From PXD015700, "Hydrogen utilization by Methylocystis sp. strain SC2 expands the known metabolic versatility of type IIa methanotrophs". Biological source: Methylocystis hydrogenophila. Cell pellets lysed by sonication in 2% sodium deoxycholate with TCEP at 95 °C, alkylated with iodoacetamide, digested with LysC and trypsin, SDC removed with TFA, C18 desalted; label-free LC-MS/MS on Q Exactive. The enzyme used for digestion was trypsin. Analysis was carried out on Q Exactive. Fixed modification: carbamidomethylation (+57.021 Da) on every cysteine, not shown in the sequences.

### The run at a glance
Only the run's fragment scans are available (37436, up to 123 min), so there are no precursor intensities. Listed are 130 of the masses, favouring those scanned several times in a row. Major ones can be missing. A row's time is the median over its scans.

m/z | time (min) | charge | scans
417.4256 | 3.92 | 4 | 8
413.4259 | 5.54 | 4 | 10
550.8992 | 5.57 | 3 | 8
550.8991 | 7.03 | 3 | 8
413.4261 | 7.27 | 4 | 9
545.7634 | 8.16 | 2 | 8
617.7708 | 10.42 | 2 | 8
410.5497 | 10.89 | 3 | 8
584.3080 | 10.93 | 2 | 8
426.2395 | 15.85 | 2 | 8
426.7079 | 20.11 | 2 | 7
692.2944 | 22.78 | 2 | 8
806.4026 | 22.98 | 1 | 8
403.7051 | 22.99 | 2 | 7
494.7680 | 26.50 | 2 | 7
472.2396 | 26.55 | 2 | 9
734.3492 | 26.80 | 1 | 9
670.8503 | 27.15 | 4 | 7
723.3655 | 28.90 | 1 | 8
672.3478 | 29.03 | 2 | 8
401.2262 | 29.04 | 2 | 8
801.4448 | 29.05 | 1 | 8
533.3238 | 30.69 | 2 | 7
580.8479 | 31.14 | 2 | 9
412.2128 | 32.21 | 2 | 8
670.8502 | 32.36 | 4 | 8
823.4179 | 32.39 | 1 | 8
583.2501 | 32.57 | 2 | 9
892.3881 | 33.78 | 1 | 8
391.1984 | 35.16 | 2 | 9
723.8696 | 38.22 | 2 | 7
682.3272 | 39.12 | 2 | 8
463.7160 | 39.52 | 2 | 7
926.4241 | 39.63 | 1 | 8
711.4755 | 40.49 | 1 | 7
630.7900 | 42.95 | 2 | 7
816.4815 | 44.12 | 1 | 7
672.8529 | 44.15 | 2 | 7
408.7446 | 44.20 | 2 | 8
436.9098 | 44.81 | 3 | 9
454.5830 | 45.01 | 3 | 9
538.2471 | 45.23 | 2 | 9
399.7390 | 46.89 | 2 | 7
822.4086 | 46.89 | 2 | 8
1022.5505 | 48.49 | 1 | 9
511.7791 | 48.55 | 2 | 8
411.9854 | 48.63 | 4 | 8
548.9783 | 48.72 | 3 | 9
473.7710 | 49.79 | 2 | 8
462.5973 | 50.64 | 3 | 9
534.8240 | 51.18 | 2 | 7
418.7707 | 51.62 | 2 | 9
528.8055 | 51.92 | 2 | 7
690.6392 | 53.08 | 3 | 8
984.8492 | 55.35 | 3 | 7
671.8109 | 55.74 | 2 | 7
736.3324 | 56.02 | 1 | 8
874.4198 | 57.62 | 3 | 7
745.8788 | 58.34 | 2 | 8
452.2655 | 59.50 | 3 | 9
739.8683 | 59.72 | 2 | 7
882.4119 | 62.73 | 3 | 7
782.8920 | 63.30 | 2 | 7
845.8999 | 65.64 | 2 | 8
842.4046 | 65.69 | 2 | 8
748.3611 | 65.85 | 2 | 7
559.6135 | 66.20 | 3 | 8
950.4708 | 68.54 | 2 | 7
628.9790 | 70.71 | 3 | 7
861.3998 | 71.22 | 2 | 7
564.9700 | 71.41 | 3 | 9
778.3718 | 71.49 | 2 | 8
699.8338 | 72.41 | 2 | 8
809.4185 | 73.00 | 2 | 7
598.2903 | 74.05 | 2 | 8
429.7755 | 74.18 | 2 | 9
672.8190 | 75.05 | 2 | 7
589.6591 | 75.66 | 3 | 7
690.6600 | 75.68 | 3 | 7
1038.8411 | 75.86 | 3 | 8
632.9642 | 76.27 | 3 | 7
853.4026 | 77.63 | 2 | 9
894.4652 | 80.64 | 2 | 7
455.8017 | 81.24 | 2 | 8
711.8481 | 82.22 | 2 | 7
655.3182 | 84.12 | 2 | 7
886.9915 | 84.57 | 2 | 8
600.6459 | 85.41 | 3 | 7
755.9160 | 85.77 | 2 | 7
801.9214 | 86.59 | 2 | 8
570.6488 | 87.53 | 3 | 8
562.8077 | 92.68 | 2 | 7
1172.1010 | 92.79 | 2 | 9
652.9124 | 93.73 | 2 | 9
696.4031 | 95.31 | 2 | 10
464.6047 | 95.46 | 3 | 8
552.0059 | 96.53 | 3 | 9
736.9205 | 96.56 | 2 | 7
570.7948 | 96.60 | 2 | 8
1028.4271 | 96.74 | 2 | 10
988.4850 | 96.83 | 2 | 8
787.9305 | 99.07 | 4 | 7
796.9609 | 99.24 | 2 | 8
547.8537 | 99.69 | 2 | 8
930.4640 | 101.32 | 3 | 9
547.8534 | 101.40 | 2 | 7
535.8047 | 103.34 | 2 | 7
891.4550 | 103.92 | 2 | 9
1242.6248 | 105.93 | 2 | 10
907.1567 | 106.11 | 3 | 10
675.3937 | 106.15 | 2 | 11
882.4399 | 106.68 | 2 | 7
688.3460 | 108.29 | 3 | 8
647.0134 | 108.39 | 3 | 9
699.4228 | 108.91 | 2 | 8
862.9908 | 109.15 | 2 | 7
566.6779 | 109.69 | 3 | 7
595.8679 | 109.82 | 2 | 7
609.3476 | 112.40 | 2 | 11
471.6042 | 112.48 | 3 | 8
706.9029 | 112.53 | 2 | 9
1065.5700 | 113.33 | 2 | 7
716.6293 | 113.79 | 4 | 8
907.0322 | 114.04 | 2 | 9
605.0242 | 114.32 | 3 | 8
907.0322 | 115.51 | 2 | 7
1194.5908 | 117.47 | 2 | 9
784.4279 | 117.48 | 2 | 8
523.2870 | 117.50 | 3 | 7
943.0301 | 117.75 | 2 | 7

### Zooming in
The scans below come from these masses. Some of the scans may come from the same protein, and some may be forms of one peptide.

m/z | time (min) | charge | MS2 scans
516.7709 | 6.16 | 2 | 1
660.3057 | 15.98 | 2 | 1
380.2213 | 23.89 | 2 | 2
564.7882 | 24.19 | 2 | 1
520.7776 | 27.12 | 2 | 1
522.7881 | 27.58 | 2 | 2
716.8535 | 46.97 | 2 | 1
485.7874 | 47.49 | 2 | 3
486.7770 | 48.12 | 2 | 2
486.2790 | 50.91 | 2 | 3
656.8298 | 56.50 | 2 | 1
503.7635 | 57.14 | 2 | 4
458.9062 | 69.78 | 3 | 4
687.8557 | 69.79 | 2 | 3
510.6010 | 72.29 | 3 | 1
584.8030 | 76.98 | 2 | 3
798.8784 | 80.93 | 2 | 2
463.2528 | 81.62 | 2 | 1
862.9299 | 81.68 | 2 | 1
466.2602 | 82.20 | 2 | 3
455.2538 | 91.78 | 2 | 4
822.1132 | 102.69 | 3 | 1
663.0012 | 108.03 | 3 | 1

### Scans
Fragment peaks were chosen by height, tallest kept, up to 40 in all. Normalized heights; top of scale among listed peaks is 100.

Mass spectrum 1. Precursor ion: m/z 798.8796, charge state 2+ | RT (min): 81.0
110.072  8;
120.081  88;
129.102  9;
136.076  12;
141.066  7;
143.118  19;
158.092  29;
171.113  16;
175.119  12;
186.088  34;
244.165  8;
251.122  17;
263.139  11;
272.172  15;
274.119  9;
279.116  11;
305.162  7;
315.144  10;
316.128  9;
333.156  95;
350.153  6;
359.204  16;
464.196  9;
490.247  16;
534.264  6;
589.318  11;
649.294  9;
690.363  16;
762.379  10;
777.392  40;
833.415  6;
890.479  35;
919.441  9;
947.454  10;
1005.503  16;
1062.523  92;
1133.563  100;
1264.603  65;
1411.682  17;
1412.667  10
Best hit: NAFMAGDLSTVMSPR
Confidence: confident
Source protein: Cobaltochelatase subunit CobS (cobS, A0A3G8M6G6, Methylocystis rosea)
Marked peaks: 1133.563: y11 | 333.156: b3 | 1062.523: y10 | 120.081: imm. F | 1264.603: y12 | 777.392: y7 | 890.479: y8 | 186.088: b2 | 158.092: a2 | 1411.682: y13 | 251.122: int FM-CO | 690.363: y6 | 1005.503: y9 | 359.204: y3 | 490.247: y4 | 272.172: y2 | 175.119: y1 | 279.116: int FM | 589.318: y5 | 315.144: b3-H2O | 464.196: b4 | 316.128: b3-NH3 | 305.162: a3 | 350.153: int AFM

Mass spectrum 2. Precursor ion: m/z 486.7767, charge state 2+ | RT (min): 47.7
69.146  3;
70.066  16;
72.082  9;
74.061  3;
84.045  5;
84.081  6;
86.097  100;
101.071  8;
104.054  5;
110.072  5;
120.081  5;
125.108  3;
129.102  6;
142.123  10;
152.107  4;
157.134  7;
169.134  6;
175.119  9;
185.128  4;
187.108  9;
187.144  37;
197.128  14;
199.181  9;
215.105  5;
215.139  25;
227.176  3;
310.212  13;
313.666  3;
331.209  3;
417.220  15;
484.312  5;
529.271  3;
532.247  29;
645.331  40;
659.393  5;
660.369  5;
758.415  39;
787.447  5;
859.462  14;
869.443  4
Best hit: LTLLDQNR
Confidence: confident
Source protein: Cobaltochelatase subunit CobS (cobS, A0A3G8M6G6, Methylocystis rosea)
Marked peaks: 86.097: imm. L/I | 645.331: y5 | 758.415: y6 | 187.144: a2 | 532.247: y4 | 215.139: b2 | 417.220: y3 | 197.128: b2-H2O | 859.462: y7 | 310.212: b3-H2O | 199.181: int LL-CO | 175.119: y1 | 101.071: imm. Q | 84.045: imm. Q-NH3 | 227.176: int LL | 74.061: imm. T

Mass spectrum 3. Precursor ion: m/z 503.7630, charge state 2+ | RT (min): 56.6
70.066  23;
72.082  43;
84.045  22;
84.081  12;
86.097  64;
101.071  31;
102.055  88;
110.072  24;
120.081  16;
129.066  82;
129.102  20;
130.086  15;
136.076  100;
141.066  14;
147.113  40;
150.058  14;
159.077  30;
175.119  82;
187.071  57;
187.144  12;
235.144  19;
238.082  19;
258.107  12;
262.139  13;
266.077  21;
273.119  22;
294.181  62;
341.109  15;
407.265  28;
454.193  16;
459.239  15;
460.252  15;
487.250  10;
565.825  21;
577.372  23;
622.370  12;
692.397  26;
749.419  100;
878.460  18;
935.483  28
Best hit: AGEGDGLLFK
Confidence: confident
Source protein: Protein-export protein SecB (secB, A0ABX6EHH8, Methylocystis rosea)
Marked peaks: 749.419: y7 | 102.055: imm. E | 129.066: b2 | 86.097: imm. L/I | 294.181: y2 | 187.071: int GE | 147.113: y1 | 101.071: a2 | 159.077: int GE-CO | 407.265: y3 | 935.483: y9 | 692.397: y6 | 577.372: y5 | 84.045: imm. E-H2O | 129.102: y1-H2O | 878.460: y8 | 120.081: imm. F | 459.239: y9-H2O(2+) | 130.086: y1-NH3 | 258.107: b3 | 84.081: imm. K-NH3

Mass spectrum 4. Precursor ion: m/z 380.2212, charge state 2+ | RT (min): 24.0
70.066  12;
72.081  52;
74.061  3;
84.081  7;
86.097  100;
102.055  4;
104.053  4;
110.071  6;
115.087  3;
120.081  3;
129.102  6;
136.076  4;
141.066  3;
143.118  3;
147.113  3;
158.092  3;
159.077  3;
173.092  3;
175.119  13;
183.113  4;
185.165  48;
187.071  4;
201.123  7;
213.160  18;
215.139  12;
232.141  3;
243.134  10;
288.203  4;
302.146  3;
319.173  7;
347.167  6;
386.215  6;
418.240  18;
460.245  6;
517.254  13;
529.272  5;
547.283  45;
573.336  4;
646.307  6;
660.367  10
Best hit: VLEVSGR
Confidence: confident
Source protein: Cobaltochelatase subunit CobS (cobS, A0A3G8M6G6, Methylocystis rosea)
Marked peaks: 86.097: imm. L/I | 72.081: imm. V | 185.165: a2 | 547.283: y5 | 418.240: y4 | 213.160: b2 | 175.119: y1 | 215.139: int LE-CO | 243.134: int LE | 660.367: y6 | 319.173: y3 | 529.272: y5-H2O | 102.055: imm. E | 158.092: y1-NH3 | 302.146: y3-NH3 | 232.141: y2

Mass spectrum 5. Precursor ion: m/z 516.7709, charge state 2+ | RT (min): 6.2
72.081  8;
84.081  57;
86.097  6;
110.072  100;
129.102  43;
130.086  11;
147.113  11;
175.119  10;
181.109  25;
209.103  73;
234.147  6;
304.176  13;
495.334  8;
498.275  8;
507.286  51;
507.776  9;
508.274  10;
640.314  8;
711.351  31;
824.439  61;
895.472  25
Best hit: HALAAHGAER
Confidence: confident
Source protein: Histone deacetylase family protein (EHO51_02700, A0A3G8M9K0, Methylocystis rosea)
Marked peaks: 110.072: imm. H | 209.103: b2 | 824.439: y8 | 711.351: y7 | 181.109: a2 | 895.472: y9 | 304.176: b3-H2O | 175.119: y1 | 640.314: y6 | 86.097: imm. L/I

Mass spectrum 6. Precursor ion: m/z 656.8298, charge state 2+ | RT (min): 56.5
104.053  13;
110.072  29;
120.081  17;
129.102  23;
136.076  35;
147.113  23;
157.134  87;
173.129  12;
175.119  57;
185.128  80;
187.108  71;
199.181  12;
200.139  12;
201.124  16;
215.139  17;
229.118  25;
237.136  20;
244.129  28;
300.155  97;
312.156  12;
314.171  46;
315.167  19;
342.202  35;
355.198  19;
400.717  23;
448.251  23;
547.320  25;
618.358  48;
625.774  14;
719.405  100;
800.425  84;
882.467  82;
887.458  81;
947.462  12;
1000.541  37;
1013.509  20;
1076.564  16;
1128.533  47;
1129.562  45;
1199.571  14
Best hit: LADMYTALSATR
Confidence: confident
Source protein: Isovaleryl-CoA dehydrogenase, mitochondrial (LMG27198_08770, A0A9W6GS39, Methylocystis echinoides)
Marked peaks: 719.405: y7 | 300.155: b3 | 157.134: a2 | 882.467: y8 | 185.128: b2 | 175.119: y1 | 618.358: y6 | 1128.533: y10 | 136.076: imm. Y | 547.320: y5 | 1013.509: y9 | 201.124: int LS | 1199.571: y11 | 104.053: imm. M | 173.129: int LS-CO

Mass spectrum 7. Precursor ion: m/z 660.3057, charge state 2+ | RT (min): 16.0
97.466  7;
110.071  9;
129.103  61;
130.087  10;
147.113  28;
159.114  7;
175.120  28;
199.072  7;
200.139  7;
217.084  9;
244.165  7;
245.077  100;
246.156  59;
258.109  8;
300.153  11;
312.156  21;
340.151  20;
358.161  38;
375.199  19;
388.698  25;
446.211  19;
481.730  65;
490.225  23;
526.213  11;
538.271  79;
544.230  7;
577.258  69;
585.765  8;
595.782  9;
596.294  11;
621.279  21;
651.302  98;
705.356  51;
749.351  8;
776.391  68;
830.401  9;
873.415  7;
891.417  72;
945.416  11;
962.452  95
Best hit: EDIADAKSDEAR
Confidence: confident
Source protein: ATP synthase epsilon chain (atpC, A0ABX6EJM9, Methylocystis rosea)
Marked peaks: 245.077: b2 | 651.302: parent-H2O(2+) | 962.452: y9 | 538.271: y10(2+) | 891.417: y8 | 577.258: y5 | 776.391: y7 | 481.730: y9(2+) | 246.156: y2 | 705.356: y6 | 358.161: b3 | 175.120: y1 | 388.698: y7(2+) | 490.225: y4 | 340.151: b3-H2O | 375.199: y3 | 446.211: y8(2+) | 945.416: b9 | 526.213: b5-H2O | 300.153: int DIA | 595.782: y11(2+) | 217.084: a2 | 258.109: int ADA | 873.415: y8-H2O | 200.139: int AK | 544.230: b5

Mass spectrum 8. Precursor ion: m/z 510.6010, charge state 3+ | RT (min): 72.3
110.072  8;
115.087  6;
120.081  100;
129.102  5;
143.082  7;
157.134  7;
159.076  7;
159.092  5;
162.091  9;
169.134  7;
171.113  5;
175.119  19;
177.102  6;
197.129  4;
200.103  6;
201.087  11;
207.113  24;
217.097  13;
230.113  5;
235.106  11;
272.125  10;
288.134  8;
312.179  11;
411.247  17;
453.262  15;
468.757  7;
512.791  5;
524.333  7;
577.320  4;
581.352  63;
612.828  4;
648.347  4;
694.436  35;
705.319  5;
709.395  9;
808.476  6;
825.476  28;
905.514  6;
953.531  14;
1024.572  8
Best hit: FSAAEAQMLGLVHR
Confidence: confident
Source protein: a variant or close relative of Enoyl-CoA hydratase/isomerase family protein (F7D13_12820, A0ABX6EJF8, Methylocystis rosea)
Marked peaks: 120.081: imm. F | 581.352: y5 | 694.436: y6 | 825.476: y7 | 207.113: a2 | 175.119: y1 | 411.247: y3 | 953.531: y8 | 217.097: b2-H2O | 201.087: int AE | 312.179: y2 | 235.106: b2 | 272.125: int AAE | 1024.572: y9 | 110.072: imm. H | 288.134: b3-H2O | 143.082: int AA | 159.076: int SA | 524.333: y4 | 468.757: y8-NH3(2+) | 200.103: int AQ | 115.087: int AA-CO | 230.113: int SAA | 512.791: y9(2+) | 171.113: int LG | 705.319: b7 | 648.347: y12(2+) | 612.828: y11(2+) | 577.320: y10(2+)

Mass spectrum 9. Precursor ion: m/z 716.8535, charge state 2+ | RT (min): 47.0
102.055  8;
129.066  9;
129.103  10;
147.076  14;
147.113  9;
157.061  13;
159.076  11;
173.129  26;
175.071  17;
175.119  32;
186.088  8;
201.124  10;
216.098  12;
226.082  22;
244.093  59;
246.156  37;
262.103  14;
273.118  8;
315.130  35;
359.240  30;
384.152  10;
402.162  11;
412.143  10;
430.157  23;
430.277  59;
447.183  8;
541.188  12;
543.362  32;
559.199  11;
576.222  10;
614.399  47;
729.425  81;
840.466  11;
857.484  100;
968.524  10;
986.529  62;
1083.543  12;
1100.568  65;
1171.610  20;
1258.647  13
Best hit: SSSANEQDALALAR
Confidence: confident
Source protein: Enoyl-CoA hydratase/isomerase family protein (F7D13_12820, A0ABX6EJF8, Methylocystis rosea)
Marked peaks: 857.484: y8 | 729.425: y7 | 1100.568: y10 | 986.529: y9 | 244.093: b3-H2O | 430.277: y4 | 614.399: y6 | 246.156: y2 | 315.130: b4-H2O | 543.362: y5 | 175.119: y1 | 359.240: y3 | 430.157: b5-NH3 | 1171.610: y11 | 175.071: b2 | 262.103: b3 | 147.076: a2 | 1258.647: y12 | 157.061: b2-H2O | 1083.543: y10-NH3 | 402.162: int SANE | 159.076: int SA | 559.199: b6-NH3 | 576.222: b6 | 968.524: y9-H2O | 102.055: imm. E | 186.088: int AN | 447.183: b5 | 273.118: int SAN

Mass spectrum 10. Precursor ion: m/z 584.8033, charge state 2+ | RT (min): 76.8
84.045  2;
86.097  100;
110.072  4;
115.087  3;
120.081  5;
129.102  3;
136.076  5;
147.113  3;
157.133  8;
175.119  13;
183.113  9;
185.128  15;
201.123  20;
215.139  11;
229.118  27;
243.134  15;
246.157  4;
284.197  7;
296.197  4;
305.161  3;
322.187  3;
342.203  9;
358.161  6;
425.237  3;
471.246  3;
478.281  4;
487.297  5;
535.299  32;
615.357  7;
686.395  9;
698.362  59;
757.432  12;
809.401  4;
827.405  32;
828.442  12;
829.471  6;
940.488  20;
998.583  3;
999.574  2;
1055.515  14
Best hit: LDLEYGGVFR
Confidence: confident
Source protein: Protein-export protein SecB (secB, A0ABX6EHH8, Methylocystis rosea)
Marked peaks: 86.097: imm. L/I | 698.362: y6 | 827.405: y7 | 535.299: y5 | 229.118: b2 | 940.488: y8 | 201.123: a2 | 243.134: int LE | 1055.515: y9 | 175.119: y1 | 215.139: int LE-CO | 342.203: b3 | 358.161: int DLE | 136.076: imm. Y | 120.081: imm. F | 478.281: y4 | 809.401: y7-H2O | 471.246: b4 | 305.161: y2-NH3 | 322.187: y2 | 84.045: imm. E-H2O
Looks chimeric with: IAVVGSGPAGLAAAQQLAR, charge 3, m/z 584.00; its peaks: 185.128: b2 | 246.157: y2 | 284.197: b3 | 487.297: y4 | 615.357: y5 | 686.395: y6 | 757.432: y7

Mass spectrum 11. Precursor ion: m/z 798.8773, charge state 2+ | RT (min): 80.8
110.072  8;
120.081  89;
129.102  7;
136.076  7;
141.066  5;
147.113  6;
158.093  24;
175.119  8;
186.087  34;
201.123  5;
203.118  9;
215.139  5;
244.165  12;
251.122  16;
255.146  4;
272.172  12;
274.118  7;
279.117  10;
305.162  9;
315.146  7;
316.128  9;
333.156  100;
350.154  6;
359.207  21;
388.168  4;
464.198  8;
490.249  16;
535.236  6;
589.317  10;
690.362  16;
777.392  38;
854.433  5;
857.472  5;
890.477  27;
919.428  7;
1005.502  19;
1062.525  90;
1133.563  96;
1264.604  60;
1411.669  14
Same precursor as scan 1 and at about the same time. Recurring here: that scan's y6, y7, y8, y9, y10, y11, y12 and y13.
Best hit: NAFMAGDLSTVMSPR
Confidence: confident
Source protein: Cobaltochelatase subunit CobS (cobS, A0A3G8M6G6, Methylocystis rosea)
Marked peaks: 333.156: b3 | 1133.563: y11 | 1062.525: y10 | 120.081: imm. F | 1264.604: y12 | 777.392: y7 | 186.087: b2 | 890.477: y8 | 158.093: a2 | 359.207: y3 | 1005.502: y9 | 490.249: y4 | 690.362: y6 | 251.122: int FM-CO | 1411.669: y13 | 272.172: y2 | 279.117: int FM | 589.317: y5 | 305.162: a3 | 316.128: b3-NH3 | 464.198: b4 | 175.119: y1 | 315.146: b3-H2O | 350.154: int AFM | 535.236: b5 | 201.123: int LS | 255.146: y2-NH3

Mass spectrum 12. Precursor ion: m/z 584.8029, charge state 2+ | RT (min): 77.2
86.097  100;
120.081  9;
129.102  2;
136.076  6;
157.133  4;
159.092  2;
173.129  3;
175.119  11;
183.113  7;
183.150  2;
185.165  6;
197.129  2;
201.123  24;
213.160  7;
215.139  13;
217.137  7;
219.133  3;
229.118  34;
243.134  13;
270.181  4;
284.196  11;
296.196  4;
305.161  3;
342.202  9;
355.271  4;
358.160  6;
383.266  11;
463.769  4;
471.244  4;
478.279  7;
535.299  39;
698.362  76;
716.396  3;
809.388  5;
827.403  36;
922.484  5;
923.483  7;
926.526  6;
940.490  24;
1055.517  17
The same precursor as scan 10 and at about the same time. Shared peaks include that scan's b4, y1, y4, y5, y6, y7, y8 and y9.
Best hit: LDLEYGGVFR
Confidence: confident
Source protein: Protein-export protein SecB (secB, A0ABX6EHH8, Methylocystis rosea)
Marked peaks: 86.097: imm. L/I | 698.362: y6 | 535.299: y5 | 827.403: y7 | 229.118: b2 | 940.490: y8 | 201.123: a2 | 1055.517: y9 | 215.139: int LE-CO | 243.134: int LE | 175.119: y1 | 120.081: imm. F | 342.202: b3 | 478.279: y4 | 358.160: int DLE | 136.076: imm. Y | 809.388: y7-H2O | 922.484: y8-H2O | 471.244: b4 | 305.161: y2-NH3

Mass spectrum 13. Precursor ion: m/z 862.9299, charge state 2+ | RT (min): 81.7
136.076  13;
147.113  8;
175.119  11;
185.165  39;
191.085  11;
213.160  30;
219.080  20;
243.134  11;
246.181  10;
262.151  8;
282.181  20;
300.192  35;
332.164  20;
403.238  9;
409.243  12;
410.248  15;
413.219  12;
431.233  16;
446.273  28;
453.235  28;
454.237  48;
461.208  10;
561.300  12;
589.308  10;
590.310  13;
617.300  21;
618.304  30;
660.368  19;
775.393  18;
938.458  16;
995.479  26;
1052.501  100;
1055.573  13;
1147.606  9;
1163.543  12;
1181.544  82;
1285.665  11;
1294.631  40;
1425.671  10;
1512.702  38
Best hit: IVSMLEGGYDVDALSR
Confidence: confident
Source protein: Histone deacetylase family protein (EHO51_02700, A0A3G8M9K0, Methylocystis rosea)
Marked peaks: 1052.501: y10 | 1181.544: y11 | 1294.631: y12 | 185.165: a2 | 1512.702: y14 | 300.192: b3 | 213.160: b2 | 446.273: y4 | 995.479: y9 | 219.080: int SM | 282.181: b3-H2O | 332.164: int SML | 660.368: y6 | 775.393: y7 | 938.458: y8 | 431.233: b4 | 136.076: imm. Y | 561.300: y5 | 1163.543: y11-H2O | 413.219: b4-H2O | 175.119: y1 | 243.134: int LE | 191.085: int SM-CO | 461.208: int SMLE | 1425.671: y13 | 403.238: a4 | 262.151: y2

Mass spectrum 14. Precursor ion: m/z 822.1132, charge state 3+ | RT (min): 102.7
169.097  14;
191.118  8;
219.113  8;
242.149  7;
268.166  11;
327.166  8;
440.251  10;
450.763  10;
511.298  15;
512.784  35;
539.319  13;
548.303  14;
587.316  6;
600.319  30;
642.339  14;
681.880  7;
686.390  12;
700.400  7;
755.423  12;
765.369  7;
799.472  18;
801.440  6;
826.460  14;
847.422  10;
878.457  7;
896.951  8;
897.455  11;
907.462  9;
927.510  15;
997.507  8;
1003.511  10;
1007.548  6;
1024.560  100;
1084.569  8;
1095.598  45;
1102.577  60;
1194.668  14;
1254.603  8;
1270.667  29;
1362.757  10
Best hit: not identified

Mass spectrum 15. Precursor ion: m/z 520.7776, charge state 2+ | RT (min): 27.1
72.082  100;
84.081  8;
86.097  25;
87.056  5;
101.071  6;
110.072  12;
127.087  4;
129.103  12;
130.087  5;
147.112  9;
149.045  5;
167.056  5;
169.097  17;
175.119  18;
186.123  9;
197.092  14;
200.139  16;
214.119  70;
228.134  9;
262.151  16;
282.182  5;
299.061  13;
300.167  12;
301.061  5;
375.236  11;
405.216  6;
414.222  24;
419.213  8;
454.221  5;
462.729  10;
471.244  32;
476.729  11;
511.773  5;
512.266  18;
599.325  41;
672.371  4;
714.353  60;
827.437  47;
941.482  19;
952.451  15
Best hit: VNLDSHISR
Confidence: confident
Source protein: Cobaltochelatase subunit CobS (cobS, A0A3G8M6G6, Methylocystis rosea)
Marked peaks: 72.082: imm. V | 214.119: b2 | 714.353: y6 | 827.437: y7 | 599.325: y5 | 471.244: y8(2+) | 86.097: imm. L/I | 414.222: y7(2+) | 941.482: y8 | 175.119: y1 | 512.266: parent-NH3(2+) | 262.151: y2 | 200.139: int NL-CO | 197.092: b2-NH3 | 300.167: y5(2+) | 110.072: imm. H | 375.236: y3 | 462.729: y8-NH3(2+) | 186.123: a2 | 228.134: int NL | 405.216: y7-H2O(2+) | 87.056: imm. N | 511.773: parent-H2O(2+)

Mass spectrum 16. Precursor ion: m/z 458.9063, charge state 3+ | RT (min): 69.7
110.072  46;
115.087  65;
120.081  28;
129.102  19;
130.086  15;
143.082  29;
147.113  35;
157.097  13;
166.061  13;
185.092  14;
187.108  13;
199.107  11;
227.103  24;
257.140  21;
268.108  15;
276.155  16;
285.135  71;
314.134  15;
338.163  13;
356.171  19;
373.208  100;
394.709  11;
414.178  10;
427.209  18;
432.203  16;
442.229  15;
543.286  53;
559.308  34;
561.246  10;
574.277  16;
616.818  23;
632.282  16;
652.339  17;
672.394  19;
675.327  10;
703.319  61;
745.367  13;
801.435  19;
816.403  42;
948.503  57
Best hit: AAFHFELVSPEK
Confidence: confident
Source protein: ATP synthase epsilon chain (atpC, A0ABX6EJM9, Methylocystis rosea)
Marked peaks: 373.208: y3 | 285.135: int FH | 115.087: a2 | 703.319: b6 | 948.503: y8 | 543.286: y9(2+) | 110.072: imm. H | 816.403: b7 | 147.113: y1 | 559.308: y5 | 143.082: b2 | 120.081: imm. F | 227.103: int PE | 616.818: y10(2+) | 257.140: int FH-CO | 356.171: int AFH | 672.394: y6 | 129.102: y1-H2O | 801.435: y7 | 427.209: b4 | 652.339: y11(2+) | 432.203: int FHF | 276.155: y2 | 574.277: b5 | 130.086: y1-NH3 | 442.229: y4-H2O | 314.134: int SPE | 185.092: int SP | 187.108: y3(2+) | 157.097: int SP-CO | 199.107: int PE-CO | 561.246: int FHFE | 414.178: int HFE | 675.327: a6

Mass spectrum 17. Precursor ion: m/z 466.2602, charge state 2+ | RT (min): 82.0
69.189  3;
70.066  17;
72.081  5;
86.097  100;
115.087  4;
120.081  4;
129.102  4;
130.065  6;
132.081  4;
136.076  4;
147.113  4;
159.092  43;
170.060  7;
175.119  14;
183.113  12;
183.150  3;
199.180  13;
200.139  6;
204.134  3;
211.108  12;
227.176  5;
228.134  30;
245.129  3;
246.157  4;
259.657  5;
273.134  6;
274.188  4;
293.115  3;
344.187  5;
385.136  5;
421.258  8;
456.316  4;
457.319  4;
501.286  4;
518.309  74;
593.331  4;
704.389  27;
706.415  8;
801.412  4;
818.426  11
Best hit: LNWPFVR
Confidence: confident
Source protein: Cobaltochelatase subunit CobS (cobS, A0A3G8M6G6, Methylocystis rosea)
Marked peaks: 86.097: imm. L/I | 518.309: y4 | 159.092: imm. W | 228.134: b2 | 704.389: y5 | 70.066: imm. P | 175.119: y1 | 211.108: b2-NH3 | 818.426: y6 | 421.258: y3 | 200.139: a2 | 259.657: y4(2+) | 344.187: y5-NH3(2+) | 72.081: imm. V | 120.081: imm. F | 801.412: y6-NH3 | 274.188: y2 | 501.286: y4-NH3 | 245.129: int PF

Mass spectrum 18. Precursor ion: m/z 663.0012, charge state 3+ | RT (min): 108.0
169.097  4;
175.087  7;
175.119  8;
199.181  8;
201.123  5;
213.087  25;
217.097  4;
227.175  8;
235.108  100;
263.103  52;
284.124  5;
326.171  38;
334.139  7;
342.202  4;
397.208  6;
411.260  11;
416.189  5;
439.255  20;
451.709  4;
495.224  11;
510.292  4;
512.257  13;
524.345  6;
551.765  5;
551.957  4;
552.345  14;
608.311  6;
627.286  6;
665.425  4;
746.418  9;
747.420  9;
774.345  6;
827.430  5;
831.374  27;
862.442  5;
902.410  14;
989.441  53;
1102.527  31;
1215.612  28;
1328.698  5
Best hit: DFAPDLILISAGFDAHER
Confidence: confident
Source protein: Histone deacetylase family protein (EHO51_02700, A0A3G8M9K0, Methylocystis rosea)
Marked peaks: 235.108: a2 | 989.441: y9 | 263.103: b2 | 326.171: int PDL | 1102.527: y10 | 1215.612: y11 | 831.374: y7 | 213.087: int PD | 439.255: int PDLI | 902.410: y8 | 512.257: y4 | 495.224: y9(2+) | 227.175: int LI | 199.181: int LI-CO | 175.119: y1 | 334.139: b3 | 774.345: y6 | 397.208: int APDL | 608.311: y11(2+) | 627.286: y5 | 284.124: int APD | 416.189: y7(2+) | 551.765: y10(2+) | 1328.698: y12 | 827.430: y15(2+) | 201.123: int IS | 551.957: y15(3+) | 342.202: int DLI | 451.709: y8(2+) | 169.097: int AP | 665.425: int PDLILI

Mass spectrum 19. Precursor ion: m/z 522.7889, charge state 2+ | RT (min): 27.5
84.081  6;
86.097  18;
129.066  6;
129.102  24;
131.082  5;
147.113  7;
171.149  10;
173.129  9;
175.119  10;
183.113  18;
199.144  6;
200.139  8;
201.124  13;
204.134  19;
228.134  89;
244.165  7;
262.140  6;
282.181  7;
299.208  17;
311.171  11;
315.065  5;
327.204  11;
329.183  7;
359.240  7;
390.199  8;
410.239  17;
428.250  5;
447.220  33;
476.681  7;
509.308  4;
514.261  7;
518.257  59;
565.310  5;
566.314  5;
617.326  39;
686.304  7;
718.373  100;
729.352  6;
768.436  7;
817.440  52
Best hit: no peptide assigned

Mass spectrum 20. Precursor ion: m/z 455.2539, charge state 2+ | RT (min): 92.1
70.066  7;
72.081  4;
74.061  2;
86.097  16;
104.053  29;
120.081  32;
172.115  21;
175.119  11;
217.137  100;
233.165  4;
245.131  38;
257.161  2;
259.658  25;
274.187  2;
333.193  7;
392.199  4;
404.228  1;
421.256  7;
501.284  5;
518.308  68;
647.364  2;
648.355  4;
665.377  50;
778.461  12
Best hit: MLFPFVR
Confidence: confident
Source protein: Protein-export protein SecB (secB, A0ABX6EHH8, Methylocystis rosea)
Marked peaks: 217.137: a2 | 518.308: y4 | 665.377: y5 | 245.131: b2 | 120.081: imm. F | 104.053: imm. M | 259.658: y4(2+) | 86.097: imm. L/I | 778.461: y6 | 175.119: y1 | 70.066: imm. P | 421.256: y3 | 333.193: y5(2+) | 501.284: y4-NH3 | 648.355: y5-NH3 | 72.081: imm. V | 392.199: b3 | 257.161: y2-NH3 | 274.187: y2 | 404.228: y3-NH3

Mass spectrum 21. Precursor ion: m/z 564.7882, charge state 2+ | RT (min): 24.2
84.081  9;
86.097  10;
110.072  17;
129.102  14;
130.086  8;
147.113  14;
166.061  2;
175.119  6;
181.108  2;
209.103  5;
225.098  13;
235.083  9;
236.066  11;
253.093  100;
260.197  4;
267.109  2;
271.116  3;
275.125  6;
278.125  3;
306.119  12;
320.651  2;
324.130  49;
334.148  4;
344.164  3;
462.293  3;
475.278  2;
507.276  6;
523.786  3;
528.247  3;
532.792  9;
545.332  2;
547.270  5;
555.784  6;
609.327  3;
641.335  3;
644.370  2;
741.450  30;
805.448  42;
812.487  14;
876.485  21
Best hit: DHAPVM(+15.99)TTLK
Confidence: confident
Source protein: ATP synthase epsilon chain (atpC, A0ABX6EJM9, Methylocystis rosea)
Marked peaks: 253.093: b2 | 324.130: b3 | 805.448: y7 | 741.450: y7-CH4SO | 876.485: y8 | 110.072: imm. H | 812.487: y8-CH4SO | 129.102: y1-H2O | 147.113: y1 | 225.098: a2 | 306.119: b3-H2O | 86.097: imm. L/I | 235.083: b2-H2O | 84.081: imm. K-NH3 | 532.792: parent-CH4SO(2+) | 130.086: y1-NH3 | 507.276: y9(2+) | 555.784: parent-H2O(2+) | 209.103: int HA | 260.197: y2 | 334.148: b6(2+) | 609.327: y5 | 462.293: y4 | 344.164: int PVM(+15.99) | 545.332: y5-CH4SO | 181.108: int HA-CO | 475.278: y9-CH4SO(2+)

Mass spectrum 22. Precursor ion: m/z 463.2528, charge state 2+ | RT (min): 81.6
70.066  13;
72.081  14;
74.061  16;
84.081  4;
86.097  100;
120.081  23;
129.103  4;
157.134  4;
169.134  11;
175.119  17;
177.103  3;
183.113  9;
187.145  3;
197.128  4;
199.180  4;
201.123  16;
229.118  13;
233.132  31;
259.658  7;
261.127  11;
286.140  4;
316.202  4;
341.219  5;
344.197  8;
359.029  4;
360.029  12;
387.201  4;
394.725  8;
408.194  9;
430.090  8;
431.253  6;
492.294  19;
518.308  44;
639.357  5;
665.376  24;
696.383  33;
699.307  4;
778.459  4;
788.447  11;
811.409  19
Relative to scan 20, the neutral mass is about 16.00 Da heavier. The peaks in common include scan 20's y1, y4, y4(2+), y5 and y6. Shifted by that mass: that scan's b2 to 261.127, b3 to 408.194.
Best hit: M(+15.99)LFPFVR
Confidence: fairly confident
Source protein: Protein-export protein SecB (secB, A0ABX6EHH8, Methylocystis rosea)
Marked peaks: 86.097: imm. L/I | 518.308: y4 | 233.132: a2 | 665.376: y5 | 120.081: imm. F | 175.119: y1 | 72.081: imm. V | 70.066: imm. P | 261.127: b2 | 408.194: b3 | 344.197: b3-CH4SO | 259.658: y4(2+) | 431.253: parent-CH4SO(2+) | 197.128: b2-CH4SO | 778.459: y6

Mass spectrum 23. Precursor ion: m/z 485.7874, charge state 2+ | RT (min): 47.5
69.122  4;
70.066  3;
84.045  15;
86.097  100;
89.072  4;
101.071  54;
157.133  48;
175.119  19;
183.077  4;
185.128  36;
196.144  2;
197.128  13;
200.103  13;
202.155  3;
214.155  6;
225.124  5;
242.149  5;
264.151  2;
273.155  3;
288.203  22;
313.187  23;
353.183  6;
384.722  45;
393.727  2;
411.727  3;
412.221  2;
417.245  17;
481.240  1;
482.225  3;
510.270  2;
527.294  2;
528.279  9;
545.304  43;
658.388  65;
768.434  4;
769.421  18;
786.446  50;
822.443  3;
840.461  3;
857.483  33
Best hit: LAQLQELR
Confidence: confident
Source protein: ATP synthase epsilon chain (atpC, A0ABX6EJM9, Methylocystis rosea)
Marked peaks: 86.097: imm. L/I | 658.388: y5 | 101.071: imm. Q | 786.446: y6 | 157.133: a2 | 384.722: y6-H2O(2+) | 545.304: y4 | 185.128: b2 | 857.483: y7 | 313.187: b3 | 288.203: y2 | 175.119: y1 | 769.421: y6-NH3 | 417.245: y3 | 84.045: imm. E-H2O | 200.103: int AQ | 528.279: y4-NH3 | 214.155: int QL-CO | 242.149: int QL | 768.434: y6-H2O | 840.461: y7-NH3 | 273.155: y4(2+) | 264.151: y4-H2O(2+) | 393.727: y6(2+) | 527.294: y4-H2O

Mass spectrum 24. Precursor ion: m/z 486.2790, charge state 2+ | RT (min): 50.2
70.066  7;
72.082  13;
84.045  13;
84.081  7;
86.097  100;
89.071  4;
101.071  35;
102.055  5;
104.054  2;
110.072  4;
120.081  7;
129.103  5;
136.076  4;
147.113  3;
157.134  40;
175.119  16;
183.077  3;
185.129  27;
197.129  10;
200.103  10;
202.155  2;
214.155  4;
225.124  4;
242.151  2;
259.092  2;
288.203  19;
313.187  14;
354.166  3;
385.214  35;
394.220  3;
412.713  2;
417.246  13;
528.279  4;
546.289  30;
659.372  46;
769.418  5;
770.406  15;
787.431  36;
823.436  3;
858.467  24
Against scan 23, the neutral mass is about 0.98 Da heavier. Shared peaks include scan 23's b2, b3, y1, y2 and y3. Shifted by that mass, divided by the ion's charge: scan 23's y4 to 546.289, y5 to 659.372, y6 to 787.431, y6(2+) to 394.220, y7 to 858.467.
Best hit: LAQLQ(+0.98)ELR
Confidence: confident
Source protein: ATP synthase epsilon chain (atpC, A0ABX6EJM9, Methylocystis rosea)
Marked peaks: 86.097: imm. L/I | 659.372: y5 | 157.134: a2 | 787.431: y6 | 385.214: y6-H2O(2+) | 101.071: imm. Q | 546.289: y4 | 185.129: b2 | 858.467: y7 | 288.203: y2 | 175.119: y1 | 770.406: y6-NH3 | 313.187: b3 | 84.045: imm. E-H2O | 417.246: y3 | 200.103: int AQ | 102.055: imm. E | 769.418: y6-H2O | 528.279: y4-H2O | 214.155: int QL-CO | 394.220: y6(2+) | 242.151: int QL | 259.092: int Q(+0.98)E

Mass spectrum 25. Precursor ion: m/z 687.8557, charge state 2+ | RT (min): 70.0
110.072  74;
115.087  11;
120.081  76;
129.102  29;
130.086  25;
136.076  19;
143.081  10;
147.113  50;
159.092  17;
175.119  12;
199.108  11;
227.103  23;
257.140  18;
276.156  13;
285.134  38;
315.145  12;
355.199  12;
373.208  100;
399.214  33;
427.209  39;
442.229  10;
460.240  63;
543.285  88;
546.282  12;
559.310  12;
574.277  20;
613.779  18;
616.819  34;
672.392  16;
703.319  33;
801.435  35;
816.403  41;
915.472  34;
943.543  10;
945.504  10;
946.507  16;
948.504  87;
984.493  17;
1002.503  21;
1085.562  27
The same neutral mass as scan 16, in a different charge state and at about the same time. The peaks in common include scan 16's y2, y3, y5, y6, y7, y8, y9(2+) and y10(2+).
Best hit: AAFHFELVSPEK
Confidence: confident
Source protein: ATP synthase epsilon chain (atpC, A0ABX6EJM9, Methylocystis rosea)
Marked peaks: 373.208: y3 | 543.285: y9(2+) | 948.504: y8 | 120.081: imm. F | 110.072: imm. H | 460.240: y4 | 147.113: y1 | 816.403: b7 | 427.209: b4 | 285.134: int FH | 801.435: y7 | 616.819: y10(2+) | 915.472: b8 | 399.214: a4 | 703.319: b6 | 129.102: y1-H2O | 1085.562: y9 | 130.086: y1-NH3 | 227.103: int PE | 1002.503: b9 | 574.277: b5 | 257.140: int FH-CO | 984.493: b9-H2O | 672.392: y6 | 276.156: y2 | 546.282: a5 | 559.310: y5 | 355.199: y3-H2O | 115.087: a2 | 199.108: int PE-CO | 442.229: y4-H2O | 143.081: b2

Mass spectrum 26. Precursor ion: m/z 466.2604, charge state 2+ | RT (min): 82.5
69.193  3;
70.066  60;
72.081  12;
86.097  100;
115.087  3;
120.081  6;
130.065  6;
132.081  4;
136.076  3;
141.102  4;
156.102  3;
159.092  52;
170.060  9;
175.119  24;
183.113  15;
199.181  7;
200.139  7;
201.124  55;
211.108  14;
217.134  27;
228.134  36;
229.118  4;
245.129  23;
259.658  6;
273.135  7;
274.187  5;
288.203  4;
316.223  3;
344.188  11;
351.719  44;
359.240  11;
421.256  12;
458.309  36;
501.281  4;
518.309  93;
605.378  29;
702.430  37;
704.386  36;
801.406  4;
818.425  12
The same precursor as scan 17 and at about the same time. Shared peaks include that scan's b2, y1, y2, y3, y4, y4(2+), y5 and y6.
Best hit: LNWPFVR
Confidence: confident
Source protein: Cobaltochelatase subunit CobS (cobS, A0A3G8M6G6, Methylocystis rosea)
Marked peaks: 86.097: imm. L/I | 518.309: y4 | 70.066: imm. P | 159.092: imm. W | 704.386: y5 | 228.134: b2 | 217.134: int PF-CO | 175.119: y1 | 245.129: int PF | 211.108: b2-NH3 | 818.425: y6 | 421.256: y3 | 72.081: imm. V | 344.188: y5-NH3(2+) | 200.139: a2 | 120.081: imm. F | 259.658: y4(2+) | 274.187: y2 | 501.281: y4-NH3 | 801.406: y6-NH3

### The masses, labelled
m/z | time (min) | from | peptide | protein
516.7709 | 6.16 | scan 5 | HALAAHGAER | Histone deacetylase family protein (A0A3G8M9K0)
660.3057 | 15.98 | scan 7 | EDIADAKSDEAR | atpC
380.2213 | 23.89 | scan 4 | VLEVSGR | cobS
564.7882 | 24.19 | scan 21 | DHAPVM(+15.99)TTLK | atpC
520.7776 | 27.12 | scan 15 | VNLDSHISR | cobS
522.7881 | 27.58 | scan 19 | unassigned | -
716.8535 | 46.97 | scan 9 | SSSANEQDALALAR | Enoyl-CoA hydratase/isomerase family protein (A0ABX6EJF8)
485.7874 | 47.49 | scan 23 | LAQLQELR | atpC
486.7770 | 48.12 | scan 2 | LTLLDQNR | cobS
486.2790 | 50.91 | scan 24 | LAQLQ(+0.98)ELR | atpC
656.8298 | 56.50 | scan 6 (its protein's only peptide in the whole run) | LADMYTALSATR | Isovaleryl-CoA dehydrogenase, mitochondrial (A0A9W6GS39) (rests on one peptide)
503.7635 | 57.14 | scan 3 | AGEGDGLLFK | secB
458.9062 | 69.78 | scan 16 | AAFHFELVSPEK | atpC
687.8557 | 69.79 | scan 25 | AAFHFELVSPEK | atpC
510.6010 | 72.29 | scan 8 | FSAAEAQMLGLVHR | a variant or close relative of Enoyl-CoA hydratase/isomerase family protein (A0ABX6EJF8)
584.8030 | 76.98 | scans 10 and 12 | LDLEYGGVFR | secB
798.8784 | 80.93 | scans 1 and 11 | NAFMAGDLSTVMSPR | cobS
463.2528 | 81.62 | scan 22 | M(+15.99)LFPFVR | secB
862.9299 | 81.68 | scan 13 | IVSMLEGGYDVDALSR | Histone deacetylase family protein (A0A3G8M9K0)
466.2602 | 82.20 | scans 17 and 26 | LNWPFVR | cobS
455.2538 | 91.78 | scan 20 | MLFPFVR | secB
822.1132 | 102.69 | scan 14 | unassigned | -
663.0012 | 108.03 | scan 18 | DFAPDLILISAGFDAHER | Histone deacetylase family protein (A0A3G8M9K0)

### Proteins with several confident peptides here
- Scans 1, 2, 4, 11, 15, 17 and 26: 5 peptides of Cobaltochelatase subunit CobS (cobS, A0A3G8M6G6, Methylocystis rosea). These scans cover residues 91-106, 160-174 and 261-275 of its 332 residues.
- Scans 3, 10, 12, 20 and 22: 3 peptides of Protein-export protein SecB (secB, A0ABX6EHH8, Methylocystis rosea). These scans cover residues 75-94 and 114-120 of its 162 residues.
- Scans 5, 13 and 18: 3 peptides of Histone deacetylase family protein (EHO51_02700, A0A3G8M9K0, Methylocystis rosea). These scans cover residues 131-140, 218-235 and 267-282 of its 300 residues.
- Scans 7, 16, 21, 23, 24 and 25: 4 peptides of ATP synthase epsilon chain (atpC, A0ABX6EJM9, Methylocystis rosea). These scans cover residues 2-13, 37-46, 103-114 and 121-128 of its 133 residues.
- Scans 8 and 9: 2 peptides of Enoyl-CoA hydratase/isomerase family protein (F7D13_12820, A0ABX6EJF8, Methylocystis rosea) or of its close relatives.